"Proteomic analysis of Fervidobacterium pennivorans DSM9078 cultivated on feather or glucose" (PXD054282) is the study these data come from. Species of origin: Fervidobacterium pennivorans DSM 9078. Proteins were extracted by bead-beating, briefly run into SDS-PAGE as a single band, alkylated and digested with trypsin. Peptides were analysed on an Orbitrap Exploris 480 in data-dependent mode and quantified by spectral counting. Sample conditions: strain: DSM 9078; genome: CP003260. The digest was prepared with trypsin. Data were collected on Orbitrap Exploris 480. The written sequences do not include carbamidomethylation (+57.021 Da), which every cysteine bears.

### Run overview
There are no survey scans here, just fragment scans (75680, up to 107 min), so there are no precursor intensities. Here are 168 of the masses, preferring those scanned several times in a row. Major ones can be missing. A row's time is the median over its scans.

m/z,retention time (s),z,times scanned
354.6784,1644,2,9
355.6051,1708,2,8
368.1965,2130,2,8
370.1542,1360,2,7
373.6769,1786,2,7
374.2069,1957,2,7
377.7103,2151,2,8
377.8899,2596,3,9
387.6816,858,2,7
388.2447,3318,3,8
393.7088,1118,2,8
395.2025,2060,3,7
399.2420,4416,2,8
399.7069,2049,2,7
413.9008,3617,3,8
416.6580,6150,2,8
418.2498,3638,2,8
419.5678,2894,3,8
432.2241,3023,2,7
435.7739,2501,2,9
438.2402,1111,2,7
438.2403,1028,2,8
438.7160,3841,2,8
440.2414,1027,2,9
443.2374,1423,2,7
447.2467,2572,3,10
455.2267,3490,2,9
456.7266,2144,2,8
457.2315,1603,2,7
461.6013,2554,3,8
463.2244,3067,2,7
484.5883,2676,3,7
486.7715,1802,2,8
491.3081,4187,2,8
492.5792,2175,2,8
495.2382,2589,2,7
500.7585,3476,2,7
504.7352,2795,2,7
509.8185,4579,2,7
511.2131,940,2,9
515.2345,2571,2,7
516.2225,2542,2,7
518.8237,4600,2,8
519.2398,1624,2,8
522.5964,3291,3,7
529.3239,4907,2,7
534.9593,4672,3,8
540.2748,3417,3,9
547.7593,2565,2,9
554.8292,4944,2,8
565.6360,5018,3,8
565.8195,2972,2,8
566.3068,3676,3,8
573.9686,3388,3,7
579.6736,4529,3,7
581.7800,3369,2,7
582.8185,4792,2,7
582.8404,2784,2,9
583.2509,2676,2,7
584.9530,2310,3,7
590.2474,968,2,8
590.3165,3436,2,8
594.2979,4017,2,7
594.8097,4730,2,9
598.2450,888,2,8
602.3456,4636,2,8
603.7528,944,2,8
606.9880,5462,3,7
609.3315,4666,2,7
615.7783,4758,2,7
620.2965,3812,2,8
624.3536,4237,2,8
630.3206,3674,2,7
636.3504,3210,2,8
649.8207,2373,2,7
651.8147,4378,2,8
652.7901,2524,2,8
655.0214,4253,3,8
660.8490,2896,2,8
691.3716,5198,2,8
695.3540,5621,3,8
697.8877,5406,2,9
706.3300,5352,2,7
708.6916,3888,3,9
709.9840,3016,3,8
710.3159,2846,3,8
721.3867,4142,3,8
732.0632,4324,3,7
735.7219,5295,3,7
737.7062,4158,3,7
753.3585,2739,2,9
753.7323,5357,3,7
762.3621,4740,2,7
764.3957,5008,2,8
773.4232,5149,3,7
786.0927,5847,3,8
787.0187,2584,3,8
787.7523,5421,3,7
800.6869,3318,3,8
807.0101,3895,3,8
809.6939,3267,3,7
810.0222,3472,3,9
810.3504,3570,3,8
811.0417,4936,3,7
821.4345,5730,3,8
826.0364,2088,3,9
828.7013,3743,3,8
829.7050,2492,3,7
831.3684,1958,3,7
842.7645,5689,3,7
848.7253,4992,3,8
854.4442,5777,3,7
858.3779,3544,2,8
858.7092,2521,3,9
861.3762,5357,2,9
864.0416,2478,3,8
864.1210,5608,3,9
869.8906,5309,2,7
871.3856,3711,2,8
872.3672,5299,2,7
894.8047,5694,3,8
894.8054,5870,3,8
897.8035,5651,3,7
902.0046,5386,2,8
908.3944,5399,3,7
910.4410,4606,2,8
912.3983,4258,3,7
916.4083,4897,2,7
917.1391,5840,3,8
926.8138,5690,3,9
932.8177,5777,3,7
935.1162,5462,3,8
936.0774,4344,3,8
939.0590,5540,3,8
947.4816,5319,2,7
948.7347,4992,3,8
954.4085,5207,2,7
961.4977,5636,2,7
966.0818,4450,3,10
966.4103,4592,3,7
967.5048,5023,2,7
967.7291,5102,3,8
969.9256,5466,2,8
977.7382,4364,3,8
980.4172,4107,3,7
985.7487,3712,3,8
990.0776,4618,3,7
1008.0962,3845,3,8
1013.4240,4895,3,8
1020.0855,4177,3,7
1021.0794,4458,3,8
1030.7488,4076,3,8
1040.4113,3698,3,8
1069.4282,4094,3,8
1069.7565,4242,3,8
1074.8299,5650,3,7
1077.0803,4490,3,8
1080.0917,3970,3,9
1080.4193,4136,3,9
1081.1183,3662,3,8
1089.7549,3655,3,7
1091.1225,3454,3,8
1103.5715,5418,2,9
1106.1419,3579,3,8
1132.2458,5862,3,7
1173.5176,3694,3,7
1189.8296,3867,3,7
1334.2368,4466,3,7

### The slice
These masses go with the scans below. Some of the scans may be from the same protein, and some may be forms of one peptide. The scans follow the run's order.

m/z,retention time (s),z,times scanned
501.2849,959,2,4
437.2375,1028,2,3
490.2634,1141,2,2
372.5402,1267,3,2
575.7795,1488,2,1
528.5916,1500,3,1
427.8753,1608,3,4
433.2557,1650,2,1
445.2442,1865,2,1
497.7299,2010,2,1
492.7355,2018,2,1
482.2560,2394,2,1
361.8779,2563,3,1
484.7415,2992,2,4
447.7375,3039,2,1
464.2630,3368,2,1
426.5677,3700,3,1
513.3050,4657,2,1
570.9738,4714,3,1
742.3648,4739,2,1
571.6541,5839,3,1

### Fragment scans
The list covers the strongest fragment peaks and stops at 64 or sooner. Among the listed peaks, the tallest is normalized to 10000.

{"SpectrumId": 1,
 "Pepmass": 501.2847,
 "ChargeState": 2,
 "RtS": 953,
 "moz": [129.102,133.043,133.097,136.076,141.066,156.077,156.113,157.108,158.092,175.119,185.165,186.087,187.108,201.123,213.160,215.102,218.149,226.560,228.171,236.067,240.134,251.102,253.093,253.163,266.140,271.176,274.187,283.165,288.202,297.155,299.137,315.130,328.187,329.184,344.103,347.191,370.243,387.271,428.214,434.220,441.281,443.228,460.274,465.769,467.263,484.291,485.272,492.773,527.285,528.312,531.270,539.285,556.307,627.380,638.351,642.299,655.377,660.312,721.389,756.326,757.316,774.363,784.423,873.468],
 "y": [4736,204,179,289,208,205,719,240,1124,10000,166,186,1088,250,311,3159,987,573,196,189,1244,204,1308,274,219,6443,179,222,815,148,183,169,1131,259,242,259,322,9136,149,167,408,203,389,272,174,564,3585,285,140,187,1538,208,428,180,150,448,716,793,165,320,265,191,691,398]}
Ions assigned: 129.102 is y1-H2O; 201.123 is y2-NH3; 218.149 is y2; 228.171 is b2; 328.187 is b6^2+; 329.184 is y3-H2O; 347.191 is y3; 460.274 is y4; 492.773 is precursor-NH3^2+; 627.380 is a6; 638.351 is b6-NH3; 655.377 is b6; 784.423 is b7; 873.468 is y8
What it could be:
#1 KVGQEIEAK (65%)
#2 other (35%)
Source protein: RNA-binding protein with ribosomal protein S1 domain (Ferpe_0417, H9UAL4), if the peptide is right

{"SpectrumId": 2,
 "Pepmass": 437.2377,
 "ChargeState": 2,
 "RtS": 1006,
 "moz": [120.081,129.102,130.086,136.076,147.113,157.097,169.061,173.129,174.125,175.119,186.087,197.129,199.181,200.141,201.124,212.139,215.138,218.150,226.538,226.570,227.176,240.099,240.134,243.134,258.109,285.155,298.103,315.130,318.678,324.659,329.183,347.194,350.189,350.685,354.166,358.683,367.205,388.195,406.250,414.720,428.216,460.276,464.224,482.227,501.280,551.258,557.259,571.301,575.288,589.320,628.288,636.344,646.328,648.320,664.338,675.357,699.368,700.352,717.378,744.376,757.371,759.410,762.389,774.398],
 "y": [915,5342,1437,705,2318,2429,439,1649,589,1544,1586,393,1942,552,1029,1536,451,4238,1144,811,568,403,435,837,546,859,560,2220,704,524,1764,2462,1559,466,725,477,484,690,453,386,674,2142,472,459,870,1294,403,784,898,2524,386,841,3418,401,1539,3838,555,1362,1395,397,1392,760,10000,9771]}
Ions assigned: 129.102 is a2; 130.086 is y1-NH3; 147.113 is y1; 157.097 is b2; 186.087 is internal GQ; 200.141 is y2-H2O; 201.124 is y2-NH3; 215.138 is internal EI-CO; 218.150 is y2; 240.099 is internal QE-H2O; 243.134 is internal EI; 258.109 is internal QE; 285.155 is b3; 315.130 is internal GQE; 329.183 is y3-H2O; 347.194 is y3; 350.189 is y6-H2O^2+; 350.685 is y6-NH3^2+; 428.216 is internal GQEI; 460.276 is y4; 571.301 is y5-H2O; 589.320 is y5; 699.368 is y6-H2O; 700.352 is y6-NH3; 717.378 is y6; 757.371 is y7-NH3; 774.398 is y7
What it could be:
#1 VGQEIEAK (99%)
Source protein: RNA-binding protein with ribosomal protein S1 domain (Ferpe_0417, H9UAL4)

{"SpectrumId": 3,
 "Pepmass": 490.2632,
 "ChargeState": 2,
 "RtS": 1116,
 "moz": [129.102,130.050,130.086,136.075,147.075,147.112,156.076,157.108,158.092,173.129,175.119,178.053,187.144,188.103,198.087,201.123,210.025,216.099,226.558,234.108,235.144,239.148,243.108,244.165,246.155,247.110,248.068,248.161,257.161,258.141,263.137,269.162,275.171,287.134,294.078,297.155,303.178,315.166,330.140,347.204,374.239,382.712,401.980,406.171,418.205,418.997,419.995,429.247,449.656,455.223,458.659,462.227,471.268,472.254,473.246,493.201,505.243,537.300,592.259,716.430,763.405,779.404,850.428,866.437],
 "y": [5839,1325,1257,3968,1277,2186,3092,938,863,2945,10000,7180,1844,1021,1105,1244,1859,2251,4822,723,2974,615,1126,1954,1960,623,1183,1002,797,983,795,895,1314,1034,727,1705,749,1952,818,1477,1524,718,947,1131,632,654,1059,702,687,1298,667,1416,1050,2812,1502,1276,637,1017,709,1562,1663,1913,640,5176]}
Ions assigned: 129.102 is y1-H2O; 130.086 is y1-NH3; 136.075 is imm. Y; 147.112 is y1; 173.129 is a2; 201.123 is b2; 257.161 is y2-H2O; 258.141 is y2-NH3; 275.171 is y2; 297.155 is b3-H2O; 315.166 is b3; 330.140 is internal SNQ; 374.239 is y3; 406.171 is internal NQY; 493.201 is internal SNQY; 505.243 is internal NQYV; 537.300 is y4; 779.404 is y6; 866.437 is y7
What it could be:
#1 ISNQYVQK (99%)
Source protein: RNA-binding protein with ribosomal protein S1 domain (Ferpe_0417, H9UAL4)

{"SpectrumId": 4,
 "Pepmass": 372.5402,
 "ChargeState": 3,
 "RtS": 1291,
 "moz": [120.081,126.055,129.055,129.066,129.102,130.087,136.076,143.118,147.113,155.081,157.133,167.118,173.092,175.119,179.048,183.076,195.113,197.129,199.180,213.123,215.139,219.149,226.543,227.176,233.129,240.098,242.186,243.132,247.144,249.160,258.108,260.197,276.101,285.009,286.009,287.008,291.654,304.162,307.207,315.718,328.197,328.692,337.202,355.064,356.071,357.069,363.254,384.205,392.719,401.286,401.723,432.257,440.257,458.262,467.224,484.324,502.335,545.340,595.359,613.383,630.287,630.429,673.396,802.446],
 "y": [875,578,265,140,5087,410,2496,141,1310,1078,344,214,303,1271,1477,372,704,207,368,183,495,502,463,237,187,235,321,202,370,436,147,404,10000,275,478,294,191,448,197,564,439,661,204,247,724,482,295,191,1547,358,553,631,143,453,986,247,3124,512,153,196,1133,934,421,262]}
Ions assigned: 173.092 is a2; 175.119 is y1; 183.076 is b2-H2O; 304.162 is y2; 328.197 is y5-H2O^2+; 328.692 is y5-NH3^2+; 337.202 is y5^2+; 392.719 is y6-H2O^2+; 401.723 is y6^2+; 432.257 is y3; 458.262 is y7^2+; 545.340 is y4; 673.396 is y5; 802.446 is y6
What it could be:
#1 EALEQIKER (99%)
Source protein: AAA-ATPase-like domain-containing protein (Ferpe_1723, H9UE36)

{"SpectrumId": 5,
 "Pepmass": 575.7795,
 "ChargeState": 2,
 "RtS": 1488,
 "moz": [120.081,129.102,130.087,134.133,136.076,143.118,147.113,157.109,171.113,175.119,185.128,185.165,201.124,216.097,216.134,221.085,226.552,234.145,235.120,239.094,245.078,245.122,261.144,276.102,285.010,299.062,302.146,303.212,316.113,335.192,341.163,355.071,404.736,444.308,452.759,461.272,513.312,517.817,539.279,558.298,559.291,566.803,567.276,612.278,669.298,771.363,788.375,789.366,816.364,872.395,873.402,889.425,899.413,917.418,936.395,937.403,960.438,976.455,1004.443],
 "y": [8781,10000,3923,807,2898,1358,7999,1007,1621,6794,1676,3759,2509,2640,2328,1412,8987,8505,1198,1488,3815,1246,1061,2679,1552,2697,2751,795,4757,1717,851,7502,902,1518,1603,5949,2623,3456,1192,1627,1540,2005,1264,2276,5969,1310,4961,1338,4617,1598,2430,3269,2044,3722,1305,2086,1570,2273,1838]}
Ions assigned: 120.081 is imm. F; 129.102 is y1-H2O; 130.087 is y1-NH3; 136.076 is imm. Y; 147.113 is y1; 216.134 is y2-H2O; 234.145 is y2; 261.144 is y5-H2O^2+; 335.192 is y3; 539.279 is y5; 567.276 is precursor-NH3^2+; 612.278 is b4; 669.298 is b5; 788.375 is a6; 816.364 is b6; 889.425 is a7; 899.413 is b7-H2O; 917.418 is b7; 976.455 is y8-H2O; 1004.443 is b8
What it could be:
#1 RYYEGFTSK (99%)
Source protein: AAA-ATPase-like domain-containing protein (Ferpe_1723, H9UE36)

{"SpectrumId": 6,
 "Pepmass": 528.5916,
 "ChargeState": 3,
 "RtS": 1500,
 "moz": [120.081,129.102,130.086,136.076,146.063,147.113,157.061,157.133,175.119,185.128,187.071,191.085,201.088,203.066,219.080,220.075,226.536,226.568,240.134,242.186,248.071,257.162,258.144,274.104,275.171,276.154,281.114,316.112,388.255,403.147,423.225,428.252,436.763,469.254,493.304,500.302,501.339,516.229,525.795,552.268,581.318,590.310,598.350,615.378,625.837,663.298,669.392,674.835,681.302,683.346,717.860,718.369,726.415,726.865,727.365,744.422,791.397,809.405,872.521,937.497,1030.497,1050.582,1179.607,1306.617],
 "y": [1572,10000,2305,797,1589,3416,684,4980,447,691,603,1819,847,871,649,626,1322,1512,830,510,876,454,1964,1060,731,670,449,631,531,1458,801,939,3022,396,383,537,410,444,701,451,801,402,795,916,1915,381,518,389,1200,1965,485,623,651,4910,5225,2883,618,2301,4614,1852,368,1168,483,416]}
Ions assigned: 120.081 is imm. F; 129.102 is y1-H2O; 130.086 is y1-NH3; 147.113 is y1; 191.085 is a2; 219.080 is b2; 258.144 is y2-H2O; 274.104 is internal SDA; 276.154 is y2; 316.112 is internal DAE; 403.147 is internal SDAE; 423.225 is y3; 469.254 is y7^2+; 525.795 is y8^2+; 552.268 is y4; 581.318 is y9-H2O^2+; 590.310 is y9^2+; 625.837 is y10^2+; 663.298 is y5-H2O; 674.835 is y11-NH3^2+; 681.302 is y5; 683.346 is y11^2+; 717.860 is y12-H2O^2+; 726.865 is y12^2+; 727.365 is y12^2+ 13C; 791.397 is y6-H2O; 809.405 is y6; 937.497 is y7; 1050.582 is y8; 1179.607 is y9
What it could be:
#1 MSDAELKKEEFEK (99%)
Source protein: RNA-binding protein with ribosomal protein S1 domain (Ferpe_0417, H9UAL4)

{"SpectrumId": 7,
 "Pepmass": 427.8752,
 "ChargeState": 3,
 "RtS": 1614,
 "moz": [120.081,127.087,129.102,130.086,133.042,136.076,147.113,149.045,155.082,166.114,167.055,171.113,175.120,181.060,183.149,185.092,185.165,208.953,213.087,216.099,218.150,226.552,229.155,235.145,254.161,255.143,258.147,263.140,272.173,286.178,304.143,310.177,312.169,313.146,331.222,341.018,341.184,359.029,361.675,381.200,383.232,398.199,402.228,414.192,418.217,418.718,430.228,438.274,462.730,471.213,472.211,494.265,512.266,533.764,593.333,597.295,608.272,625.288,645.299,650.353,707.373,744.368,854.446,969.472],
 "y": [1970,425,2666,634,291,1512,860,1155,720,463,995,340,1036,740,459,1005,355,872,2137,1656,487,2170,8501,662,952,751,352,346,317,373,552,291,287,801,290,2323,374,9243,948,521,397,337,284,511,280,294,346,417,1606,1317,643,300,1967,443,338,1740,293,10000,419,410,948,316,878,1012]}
Ions assigned: 120.081 is imm. F; 129.102 is y1-H2O; 130.086 is y1-NH3; 136.076 is imm. Y; 147.113 is y1; 216.099 is b2; 310.177 is y2; 313.146 is b3; 418.718 is y7-H2O^2+; 438.274 is y3; 533.764 is y9^2+; 650.353 is y5; 707.373 is y6; 854.446 is y7; 969.472 is y8
What it could be:
#1 SQPDFGPDKYK (99%)
Source protein: DUF5723 domain-containing protein (Ferpe_0352, H9UAF0)

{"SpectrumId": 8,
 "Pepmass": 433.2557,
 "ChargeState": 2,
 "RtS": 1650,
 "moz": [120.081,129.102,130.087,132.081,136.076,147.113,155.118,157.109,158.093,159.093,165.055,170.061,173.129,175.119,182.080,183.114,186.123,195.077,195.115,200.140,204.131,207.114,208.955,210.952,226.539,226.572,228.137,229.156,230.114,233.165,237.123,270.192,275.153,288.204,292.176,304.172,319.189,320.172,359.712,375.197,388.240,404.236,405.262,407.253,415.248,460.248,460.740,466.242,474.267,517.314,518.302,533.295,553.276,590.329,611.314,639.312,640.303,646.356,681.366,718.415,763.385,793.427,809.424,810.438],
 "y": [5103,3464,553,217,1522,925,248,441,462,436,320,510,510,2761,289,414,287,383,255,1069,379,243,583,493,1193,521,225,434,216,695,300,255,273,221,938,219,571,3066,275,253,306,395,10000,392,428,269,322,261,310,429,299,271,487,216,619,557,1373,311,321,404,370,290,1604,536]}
Ions assigned: no ion series assigned
What it could be: no reliable match

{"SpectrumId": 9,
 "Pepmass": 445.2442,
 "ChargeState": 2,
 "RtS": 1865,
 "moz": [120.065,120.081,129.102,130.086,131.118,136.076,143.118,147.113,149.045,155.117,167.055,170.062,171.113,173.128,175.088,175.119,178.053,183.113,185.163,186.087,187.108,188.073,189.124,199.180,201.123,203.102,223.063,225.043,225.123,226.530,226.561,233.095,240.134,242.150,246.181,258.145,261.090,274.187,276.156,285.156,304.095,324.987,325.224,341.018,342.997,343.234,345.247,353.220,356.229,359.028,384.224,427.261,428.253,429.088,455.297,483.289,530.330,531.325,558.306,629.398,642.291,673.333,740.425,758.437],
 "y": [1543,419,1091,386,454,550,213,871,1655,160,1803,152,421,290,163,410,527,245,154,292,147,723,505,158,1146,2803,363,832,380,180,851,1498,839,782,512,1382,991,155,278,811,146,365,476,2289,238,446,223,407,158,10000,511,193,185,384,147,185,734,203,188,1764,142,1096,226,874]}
Ions assigned: 129.102 is y1-H2O; 130.086 is y1-NH3; 147.113 is y1; 233.095 is a2; 246.181 is y2; 261.090 is b2; 345.247 is y3; 455.297 is y4-H2O; 530.330 is y5; 629.398 is y6; 740.425 is y7-H2O; 758.437 is y7
What it could be:
#1 MEVGQVVK (99%)
Source protein: RNA-binding protein with ribosomal protein S1 domain (Ferpe_0417, H9UAL4)

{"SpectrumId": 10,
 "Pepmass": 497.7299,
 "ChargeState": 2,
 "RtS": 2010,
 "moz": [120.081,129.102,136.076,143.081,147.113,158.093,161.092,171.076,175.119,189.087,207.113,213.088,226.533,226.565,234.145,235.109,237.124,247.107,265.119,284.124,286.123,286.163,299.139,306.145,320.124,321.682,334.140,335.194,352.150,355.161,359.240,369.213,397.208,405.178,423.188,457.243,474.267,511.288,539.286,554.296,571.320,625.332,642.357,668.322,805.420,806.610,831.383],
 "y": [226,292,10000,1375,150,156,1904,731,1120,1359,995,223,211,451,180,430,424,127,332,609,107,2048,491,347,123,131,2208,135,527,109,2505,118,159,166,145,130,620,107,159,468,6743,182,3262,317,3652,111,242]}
Against scan 5, the neutral mass is about 156.10 Da lighter. Shared peaks include scan 5's y1, y2, y3 and y5.
Ions assigned: 120.081 is imm. F; 129.102 is y1-H2O; 136.076 is imm. Y; 147.113 is y1; 234.145 is y2; 299.139 is a2; 306.145 is internal GFT; 334.140 is internal EGF; 335.194 is y3; 539.286 is y5; 668.322 is y6; 831.383 is y7
What it could be:
#1 YYEGFTSK (99%)
Source protein: AAA-ATPase-like domain-containing protein (Ferpe_1723, H9UE36)

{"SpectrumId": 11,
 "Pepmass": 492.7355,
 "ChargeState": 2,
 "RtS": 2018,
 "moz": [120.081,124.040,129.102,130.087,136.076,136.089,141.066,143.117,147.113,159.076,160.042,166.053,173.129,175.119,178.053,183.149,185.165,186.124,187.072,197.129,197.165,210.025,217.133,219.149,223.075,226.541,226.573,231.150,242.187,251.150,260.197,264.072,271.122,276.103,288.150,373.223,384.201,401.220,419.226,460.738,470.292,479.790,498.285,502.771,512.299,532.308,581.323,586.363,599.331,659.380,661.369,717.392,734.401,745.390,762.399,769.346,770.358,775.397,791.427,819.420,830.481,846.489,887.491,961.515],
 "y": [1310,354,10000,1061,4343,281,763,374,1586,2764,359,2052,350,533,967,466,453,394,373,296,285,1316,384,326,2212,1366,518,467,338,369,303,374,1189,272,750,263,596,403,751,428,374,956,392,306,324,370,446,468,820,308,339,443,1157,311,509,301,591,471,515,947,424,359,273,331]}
Ions assigned: 136.076 is imm. Y; 159.076 is y2-CH4SO; 166.053 is y1; 223.075 is y2; 271.122 is b2-NH3; 288.150 is b2; 460.738 is precursor-CH4SO^2+; 470.292 is a4; 498.285 is b4; 581.323 is b5-H2O; 599.331 is b5; 734.401 is a6; 762.399 is b6; 791.427 is a7; 819.420 is b7
What it could be:
#1 MRPITYGM(+15.99) (99%)
Source protein: DUF5723 domain-containing protein (Ferpe_0352, H9UAF0)

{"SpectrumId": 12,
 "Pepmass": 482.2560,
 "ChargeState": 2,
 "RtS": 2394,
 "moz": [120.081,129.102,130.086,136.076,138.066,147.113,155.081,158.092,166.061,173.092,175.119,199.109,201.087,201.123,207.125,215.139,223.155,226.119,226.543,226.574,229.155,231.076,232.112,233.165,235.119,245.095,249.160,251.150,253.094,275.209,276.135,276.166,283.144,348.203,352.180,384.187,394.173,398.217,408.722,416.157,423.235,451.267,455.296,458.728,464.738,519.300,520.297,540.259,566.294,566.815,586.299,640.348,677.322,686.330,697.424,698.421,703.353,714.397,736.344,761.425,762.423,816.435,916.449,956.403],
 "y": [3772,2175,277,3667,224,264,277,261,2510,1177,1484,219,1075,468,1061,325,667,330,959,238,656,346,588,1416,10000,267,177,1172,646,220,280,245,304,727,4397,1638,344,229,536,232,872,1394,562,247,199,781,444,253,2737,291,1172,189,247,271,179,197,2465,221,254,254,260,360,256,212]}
Ions assigned: 120.081 is imm. F; 136.076 is imm. Y; 158.092 is y1-NH3; 175.119 is y1; 233.165 is a2; 352.180 is y5^2+; 398.217 is b3; 408.722 is y6^2+; 416.157 is internal HDY; 451.267 is y3; 566.294 is y4; 686.330 is y5-NH3; 703.353 is y5; 816.435 is y6
What it could be:
#1 FLHDYLR (99%)
Source protein: AAA-ATPase-like domain-containing protein (Ferpe_1723, H9UE36)
Probable second peptide in the scan: M(+15.99)GYYSDKYFTR/3 at m/z 482.88, with 276.166 is y2; 423.235 is y3; 586.299 is y4; 714.397 is y5; 916.449 is y7

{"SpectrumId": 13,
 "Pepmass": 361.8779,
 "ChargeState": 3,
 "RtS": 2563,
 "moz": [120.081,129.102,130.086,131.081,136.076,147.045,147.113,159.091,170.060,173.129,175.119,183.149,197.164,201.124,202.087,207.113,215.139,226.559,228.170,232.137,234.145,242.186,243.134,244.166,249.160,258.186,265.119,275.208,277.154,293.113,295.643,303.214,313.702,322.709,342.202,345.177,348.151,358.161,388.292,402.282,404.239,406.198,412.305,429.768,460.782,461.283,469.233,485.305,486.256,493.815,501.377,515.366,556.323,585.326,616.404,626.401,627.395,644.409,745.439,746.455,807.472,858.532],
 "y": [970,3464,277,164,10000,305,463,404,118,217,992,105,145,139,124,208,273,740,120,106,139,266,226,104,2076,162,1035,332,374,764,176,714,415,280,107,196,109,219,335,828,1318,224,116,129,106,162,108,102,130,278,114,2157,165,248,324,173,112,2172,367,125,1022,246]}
Ions assigned: 136.076 is imm. Y; 175.119 is y1; 215.139 is internal EL-CO; 243.134 is internal EL; 249.160 is a2; 258.186 is y4^2+; 265.119 is internal YE-CO; 277.154 is b2; 293.113 is internal YE; 303.214 is y2; 313.702 is y5-H2O^2+; 322.709 is y5^2+; 342.202 is internal ELV; 402.282 is y3; 404.239 is y6^2+; 406.198 is internal IYE; 460.782 is y7^2+; 515.366 is y4; 626.401 is y5-H2O; 644.409 is y5; 807.472 is y6
What it could be:
#1 YIYELVKR (99%)
Source protein: AAA-ATPase-like domain-containing protein (Ferpe_1723, H9UE36)
Probable second peptide in the scan: VKLEDILKK/3 at m/z 362.57, with 147.113 is y1; 228.170 is b2; 275.208 is y2; 388.292 is y3; 501.377 is y4; 585.326 is b5; 616.404 is y5; 858.532 is y7

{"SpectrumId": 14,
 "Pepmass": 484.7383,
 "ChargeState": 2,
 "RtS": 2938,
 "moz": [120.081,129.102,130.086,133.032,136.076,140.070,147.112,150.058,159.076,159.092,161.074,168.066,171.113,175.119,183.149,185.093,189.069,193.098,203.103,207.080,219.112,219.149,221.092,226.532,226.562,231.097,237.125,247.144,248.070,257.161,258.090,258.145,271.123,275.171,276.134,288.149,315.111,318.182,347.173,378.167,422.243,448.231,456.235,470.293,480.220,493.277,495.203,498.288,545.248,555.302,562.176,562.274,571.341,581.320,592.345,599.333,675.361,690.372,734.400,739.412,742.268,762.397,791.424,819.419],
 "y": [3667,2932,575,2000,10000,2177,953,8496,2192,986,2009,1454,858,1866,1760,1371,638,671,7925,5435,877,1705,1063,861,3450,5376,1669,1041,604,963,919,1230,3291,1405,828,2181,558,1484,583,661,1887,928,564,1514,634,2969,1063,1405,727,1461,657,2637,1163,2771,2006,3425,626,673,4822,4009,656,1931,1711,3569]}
Relative to scan 11, the neutral mass is about 15.99 Da lighter. The peaks in common include that scan's b2, b4, b5, b6 and b7. Moved by the same mass: scan 11's y1 to 150.058, y2 to 207.080.
Ions assigned: 136.076 is imm. Y; 150.058 is y1; 189.069 is y2-H2O; 207.080 is y2; 271.123 is b2-NH3; 288.149 is b2; 470.293 is a4; 498.288 is b4; 571.341 is a5; 581.320 is b5-H2O; 599.333 is b5; 734.400 is a6; 762.397 is b6; 791.424 is a7; 819.419 is b7
What it could be:
#1 MRPITYGM (98%)
Source protein: DUF5723 domain-containing protein (Ferpe_0352, H9UAF0)

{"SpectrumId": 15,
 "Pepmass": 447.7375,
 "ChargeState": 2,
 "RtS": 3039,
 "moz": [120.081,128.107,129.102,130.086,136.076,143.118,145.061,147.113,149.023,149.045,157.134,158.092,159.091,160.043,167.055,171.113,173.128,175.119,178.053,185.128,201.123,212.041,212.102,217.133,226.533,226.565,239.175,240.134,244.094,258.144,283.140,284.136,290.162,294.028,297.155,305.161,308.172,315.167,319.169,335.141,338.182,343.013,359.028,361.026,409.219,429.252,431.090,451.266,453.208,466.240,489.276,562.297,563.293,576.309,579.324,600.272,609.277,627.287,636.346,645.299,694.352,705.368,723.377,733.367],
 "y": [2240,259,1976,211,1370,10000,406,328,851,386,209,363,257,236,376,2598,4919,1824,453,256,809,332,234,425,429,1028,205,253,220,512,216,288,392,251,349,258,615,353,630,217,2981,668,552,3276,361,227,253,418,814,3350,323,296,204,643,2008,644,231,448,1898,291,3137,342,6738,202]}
Ions assigned: 136.076 is imm. Y; 158.092 is y1-NH3; 173.128 is a2; 175.119 is y1; 201.123 is b2; 451.266 is y3; 562.297 is y4-NH3; 579.324 is y4; 694.352 is y5
What it could be:
#1 SLDQYLR (90%)
Source protein: AAA-ATPase-like domain-containing protein (Ferpe_1723, H9UE36)

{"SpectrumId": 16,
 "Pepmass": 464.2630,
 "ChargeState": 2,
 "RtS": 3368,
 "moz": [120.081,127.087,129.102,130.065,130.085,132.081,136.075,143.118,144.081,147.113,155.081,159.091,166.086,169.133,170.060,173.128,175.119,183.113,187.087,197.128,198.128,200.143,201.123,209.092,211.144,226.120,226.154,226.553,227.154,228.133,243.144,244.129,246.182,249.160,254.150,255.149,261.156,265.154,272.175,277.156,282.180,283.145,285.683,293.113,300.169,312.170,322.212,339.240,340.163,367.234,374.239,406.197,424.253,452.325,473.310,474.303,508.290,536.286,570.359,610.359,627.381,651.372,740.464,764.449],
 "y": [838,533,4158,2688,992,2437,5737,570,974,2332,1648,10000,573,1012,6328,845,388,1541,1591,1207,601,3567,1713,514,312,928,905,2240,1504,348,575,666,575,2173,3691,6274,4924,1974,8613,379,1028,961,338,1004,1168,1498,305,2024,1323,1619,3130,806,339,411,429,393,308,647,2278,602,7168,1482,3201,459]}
Compared with scan 13, this peptide measures about 156.10 Da lighter. Recurring here: scan 13's b2. Moved by the same mass: scan 13's y2 to 147.113 (y1 here), y3 to 246.182 (y2 here), y6 to 651.372 (y5 here).
Ions assigned: 129.102 is y1-H2O; 130.085 is y1-NH3; 136.075 is imm. Y; 147.113 is y1; 246.182 is y2; 249.160 is a2; 277.156 is b2; 651.372 is y5; 764.449 is y6
What it could be:
#1 YIYELVK (85%)
#2 other (15%)
Source protein: AAA-ATPase-like domain-containing protein (Ferpe_1723, H9UE36)

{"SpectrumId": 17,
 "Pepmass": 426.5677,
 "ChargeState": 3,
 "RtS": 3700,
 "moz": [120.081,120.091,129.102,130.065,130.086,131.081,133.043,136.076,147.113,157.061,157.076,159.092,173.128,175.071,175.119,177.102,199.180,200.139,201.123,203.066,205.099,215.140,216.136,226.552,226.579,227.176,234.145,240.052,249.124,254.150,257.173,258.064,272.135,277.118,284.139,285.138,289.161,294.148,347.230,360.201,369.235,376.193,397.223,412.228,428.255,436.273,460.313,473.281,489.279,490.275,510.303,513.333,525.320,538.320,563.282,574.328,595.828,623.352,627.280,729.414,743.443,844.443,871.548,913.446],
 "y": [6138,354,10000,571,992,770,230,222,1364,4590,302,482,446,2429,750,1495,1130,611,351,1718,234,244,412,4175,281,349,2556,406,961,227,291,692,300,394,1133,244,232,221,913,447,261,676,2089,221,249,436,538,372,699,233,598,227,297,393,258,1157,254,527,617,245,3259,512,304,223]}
Ions assigned: 120.081 is imm. F; 129.102 is y1-H2O; 130.086 is y1-NH3; 147.113 is y1; 159.092 is imm. W; 175.071 is a2; 203.066 is b2; 216.136 is y2-H2O; 234.145 is y2; 347.230 is y3; 397.223 is internal PWL; 436.273 is y7^2+; 460.313 is y4; 510.303 is internal PWLI; 525.320 is internal KPWL; 538.320 is y9^2+; 595.828 is y10^2+; 743.443 is y6; 871.548 is y7
What it could be:
#1 SDGFKPWLISK (99%)
Source protein: DUF5723 domain-containing protein (Ferpe_0352, H9UAF0)

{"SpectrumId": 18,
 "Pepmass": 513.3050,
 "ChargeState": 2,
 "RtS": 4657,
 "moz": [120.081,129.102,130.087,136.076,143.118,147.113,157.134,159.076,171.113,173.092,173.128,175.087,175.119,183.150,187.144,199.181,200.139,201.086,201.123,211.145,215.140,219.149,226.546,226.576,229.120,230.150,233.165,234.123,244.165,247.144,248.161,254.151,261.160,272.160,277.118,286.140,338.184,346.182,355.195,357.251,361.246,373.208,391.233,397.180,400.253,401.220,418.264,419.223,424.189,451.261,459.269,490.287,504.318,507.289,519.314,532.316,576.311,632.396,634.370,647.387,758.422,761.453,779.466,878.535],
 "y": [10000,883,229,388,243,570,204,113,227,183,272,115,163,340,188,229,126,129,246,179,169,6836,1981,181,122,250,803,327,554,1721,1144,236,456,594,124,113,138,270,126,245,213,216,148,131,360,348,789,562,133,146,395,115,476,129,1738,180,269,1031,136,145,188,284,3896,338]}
Ions assigned: 120.081 is imm. F; 129.102 is y1-H2O; 130.087 is y1-NH3; 143.118 is internal GI-CO; 147.113 is y1; 159.076 is internal TG; 171.113 is internal GI; 187.144 is internal LT-CO; 201.123 is y4-NH3^2+; 215.140 is internal LT; 219.149 is a2; 230.150 is y2-H2O; 233.165 is internal FL-CO; 247.144 is b2; 248.161 is y2; 254.151 is internal LTG-H2O; 261.160 is internal FL; 272.160 is internal LTG; 361.246 is y3; 373.208 is internal TGIT; 400.253 is y4-H2O; 418.264 is y4; 507.289 is b4; 519.314 is y5; 632.396 is y6; 761.453 is y7-H2O; 779.466 is y7; 878.535 is y8
What it could be:
#1 FVFLTGITK (99%)
Source protein: AAA-ATPase-like domain-containing protein (Ferpe_1723, H9UE36)

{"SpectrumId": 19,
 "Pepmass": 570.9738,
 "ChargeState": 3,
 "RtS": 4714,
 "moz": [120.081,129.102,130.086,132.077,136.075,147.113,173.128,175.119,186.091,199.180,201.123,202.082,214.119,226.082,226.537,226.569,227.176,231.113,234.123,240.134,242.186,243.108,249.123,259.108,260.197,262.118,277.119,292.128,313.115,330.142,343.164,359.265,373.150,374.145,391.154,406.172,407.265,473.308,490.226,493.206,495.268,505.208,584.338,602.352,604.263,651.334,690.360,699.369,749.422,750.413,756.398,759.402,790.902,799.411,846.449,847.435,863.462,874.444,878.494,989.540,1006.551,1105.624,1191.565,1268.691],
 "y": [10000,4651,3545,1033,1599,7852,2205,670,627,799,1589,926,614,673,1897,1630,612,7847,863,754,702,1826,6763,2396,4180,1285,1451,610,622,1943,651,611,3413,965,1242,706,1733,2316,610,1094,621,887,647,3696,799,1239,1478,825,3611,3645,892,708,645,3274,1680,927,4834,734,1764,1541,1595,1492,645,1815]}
Relative to scan 3, this peptide measures about 731.39 Da heavier. Shared peaks include scan 3's b2 and y1. Moved by the same mass: scan 3's y2 to 1006.551 (y8 here), y3 to 1105.624 (y9 here), y4 to 1268.691 (y10 here).
Ions assigned: 120.081 is imm. F; 129.102 is y1-H2O; 130.086 is y1-NH3; 136.075 is imm. Y; 147.113 is y1; 173.128 is a2; 201.123 is b2; 202.082 is internal SN; 242.186 is y2-H2O; 243.108 is internal NQ; 260.197 is y2; 292.128 is internal QY; 330.142 is internal SNQ; 406.172 is internal NQY; 407.265 is y3; 493.206 is internal SNQY; 495.268 is y8-NH3^2+; 651.334 is y5; 690.360 is y11-NH3^2+; 790.902 is y13-NH3^2+; 799.411 is y13^2+; 878.494 is y7; 1006.551 is y8; 1105.624 is y9; 1268.691 is y10
What it could be:
#1 ISNQYVQKVEDFLK (99%)
Source protein: RNA-binding protein with ribosomal protein S1 domain (Ferpe_0417, H9UAL4)
Probable second peptide in the scan: EFNFENVLK/2 at m/z 570.29, with 277.119 is b2; 359.265 is y3; 473.308 is y4; 602.352 is y5; 749.422 is y6; 863.462 is y7

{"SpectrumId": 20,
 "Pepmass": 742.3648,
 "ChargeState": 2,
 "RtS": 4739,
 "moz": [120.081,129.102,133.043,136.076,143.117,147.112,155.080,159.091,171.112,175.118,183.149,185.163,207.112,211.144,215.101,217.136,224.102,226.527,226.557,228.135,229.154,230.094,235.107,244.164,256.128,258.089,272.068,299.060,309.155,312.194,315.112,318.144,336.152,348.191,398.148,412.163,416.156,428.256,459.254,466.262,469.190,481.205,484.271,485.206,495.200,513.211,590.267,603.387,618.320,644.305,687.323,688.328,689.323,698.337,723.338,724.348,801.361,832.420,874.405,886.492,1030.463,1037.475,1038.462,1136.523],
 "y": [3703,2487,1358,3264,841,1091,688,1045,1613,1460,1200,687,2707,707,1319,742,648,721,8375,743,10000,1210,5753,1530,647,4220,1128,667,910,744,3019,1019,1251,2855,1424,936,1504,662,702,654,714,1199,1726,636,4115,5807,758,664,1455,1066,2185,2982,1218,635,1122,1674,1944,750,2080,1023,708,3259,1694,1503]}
Ions assigned: 120.081 is imm. F; 129.102 is y1-H2O; 136.076 is imm. Y; 147.112 is y1; 159.091 is imm. W; 207.112 is a2; 235.107 is b2; 244.164 is y2; 336.152 is y7-NH3^2+; 348.191 is b3; 416.156 is internal WND; 459.254 is y5; 688.328 is y7; 874.405 is y8; 1037.475 is y9; 1136.523 is y10
What it could be:
#1 SFLVYWNDSGAPK (99%)
Source protein: AAA-ATPase-like domain-containing protein (Ferpe_1723, H9UE36)
Probable second peptide in the scan: KLFTIPGEPPNLLNPPTGCR/3 at m/z 741.06, with 175.118 is y1; 590.267 is y5; 603.387 is b5; 687.323 is y6; 801.361 is y7

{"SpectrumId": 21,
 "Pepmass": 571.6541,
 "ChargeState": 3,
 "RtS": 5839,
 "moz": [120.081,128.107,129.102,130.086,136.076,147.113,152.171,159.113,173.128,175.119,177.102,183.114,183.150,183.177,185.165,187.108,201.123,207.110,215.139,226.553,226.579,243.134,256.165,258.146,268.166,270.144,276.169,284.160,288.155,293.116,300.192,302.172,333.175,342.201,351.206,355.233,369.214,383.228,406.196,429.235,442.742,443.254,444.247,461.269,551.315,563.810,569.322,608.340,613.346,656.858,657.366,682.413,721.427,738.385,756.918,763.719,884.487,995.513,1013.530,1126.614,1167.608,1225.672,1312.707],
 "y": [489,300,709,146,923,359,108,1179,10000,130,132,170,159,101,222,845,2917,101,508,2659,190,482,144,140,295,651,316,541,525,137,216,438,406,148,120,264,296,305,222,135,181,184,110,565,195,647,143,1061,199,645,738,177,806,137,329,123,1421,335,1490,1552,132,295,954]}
Ions assigned: 120.081 is imm. F; 129.102 is y1-H2O; 130.086 is y1-NH3; 136.076 is imm. Y; 147.113 is y1; 159.113 is internal VS-CO; 173.128 is a2; 183.114 is b2-H2O; 187.108 is internal VS; 201.123 is b2; 215.139 is internal LT; 243.134 is internal LE; 258.146 is y2-H2O; 270.144 is internal TVS-H2O; 276.169 is internal FK; 284.160 is b3-H2O; 288.155 is internal TVS; 300.192 is internal SVL; 302.172 is b3; 333.175 is y3; 342.201 is internal VLE; 383.228 is b4-H2O; 406.196 is internal LEY; 429.235 is internal SVLE; 442.742 is y7^2+; 443.254 is y4-H2O; 444.247 is y4-NH3; 461.269 is y4; 563.810 is y9^2+; 569.322 is b6-H2O; 608.340 is y5; 613.346 is y10^2+; 656.858 is y11^2+; 682.413 is b7-H2O; 721.427 is y6; 756.918 is y13^2+; 884.487 is y7; 995.513 is y8-H2O; 1013.530 is y8; 1126.614 is y9; 1225.672 is y10; 1312.707 is y11
What it could be:
#1 SLTVSVLEYLFKGEK (99%)
Source protein: AAA-ATPase-like domain-containing protein (Ferpe_1723, H9UE36)

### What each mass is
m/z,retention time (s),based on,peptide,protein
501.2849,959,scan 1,KVGQEIEAK (uncertain),"RNA-binding protein with ribosomal protein S1 domain (H9UAL4), if the peptide is right"
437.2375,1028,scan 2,VGQEIEAK,RNA-binding protein with ribosomal protein S1 domain (H9UAL4)
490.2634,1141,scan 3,ISNQYVQK,RNA-binding protein with ribosomal protein S1 domain (H9UAL4)
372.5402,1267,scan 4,EALEQIKER,AAA-ATPase-like domain-containing protein (H9UE36)
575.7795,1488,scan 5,RYYEGFTSK,AAA-ATPase-like domain-containing protein (H9UE36)
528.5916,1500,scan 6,MSDAELKKEEFEK,RNA-binding protein with ribosomal protein S1 domain (H9UAL4)
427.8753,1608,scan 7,SQPDFGPDKYK,DUF5723 domain-containing protein (H9UAF0)
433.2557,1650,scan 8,unknown,-
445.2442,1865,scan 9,MEVGQVVK,RNA-binding protein with ribosomal protein S1 domain (H9UAL4)
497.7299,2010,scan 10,YYEGFTSK,AAA-ATPase-like domain-containing protein (H9UE36)
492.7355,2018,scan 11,MRPITYGM(+15.99),DUF5723 domain-containing protein (H9UAF0)
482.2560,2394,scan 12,FLHDYLR,AAA-ATPase-like domain-containing protein (H9UE36)
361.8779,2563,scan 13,YIYELVKR,AAA-ATPase-like domain-containing protein (H9UE36)
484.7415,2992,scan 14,MRPITYGM,DUF5723 domain-containing protein (H9UAF0)
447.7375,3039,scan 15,SLDQYLR,AAA-ATPase-like domain-containing protein (H9UE36)
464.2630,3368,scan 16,YIYELVK,AAA-ATPase-like domain-containing protein (H9UE36)
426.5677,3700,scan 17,SDGFKPWLISK,DUF5723 domain-containing protein (H9UAF0)
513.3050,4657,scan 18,FVFLTGITK,AAA-ATPase-like domain-containing protein (H9UE36)
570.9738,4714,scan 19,ISNQYVQKVEDFLK,RNA-binding protein with ribosomal protein S1 domain (H9UAL4)
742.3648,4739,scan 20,SFLVYWNDSGAPK,AAA-ATPase-like domain-containing protein (H9UE36)
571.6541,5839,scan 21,SLTVSVLEYLFKGEK,AAA-ATPase-like domain-containing protein (H9UE36)

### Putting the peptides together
- Scans 2, 3, 6, 9 and 19: 5 peptides of RNA-binding protein with ribosomal protein S1 domain (Ferpe_0417, H9UAL4). These scans cover residues 1-8, 36-57 and 78-90 of its 120 residues. Scan 1 may belong here too.
- Scans 4, 5, 10, 12, 13, 15, 16, 18, 20 and 21: 10 peptides of AAA-ATPase-like domain-containing protein (Ferpe_1723, H9UE36). These scans cover residues 27-34, 50-64, 179-194, 282-301 and 489-506 of its 533 residues.
- Scans 7, 11, 14 and 17: 3 peptides of DUF5723 domain-containing protein (Ferpe_0352, H9UAF0). These scans cover residues 107-114, 252-262 and 269-279 of its 390 residues.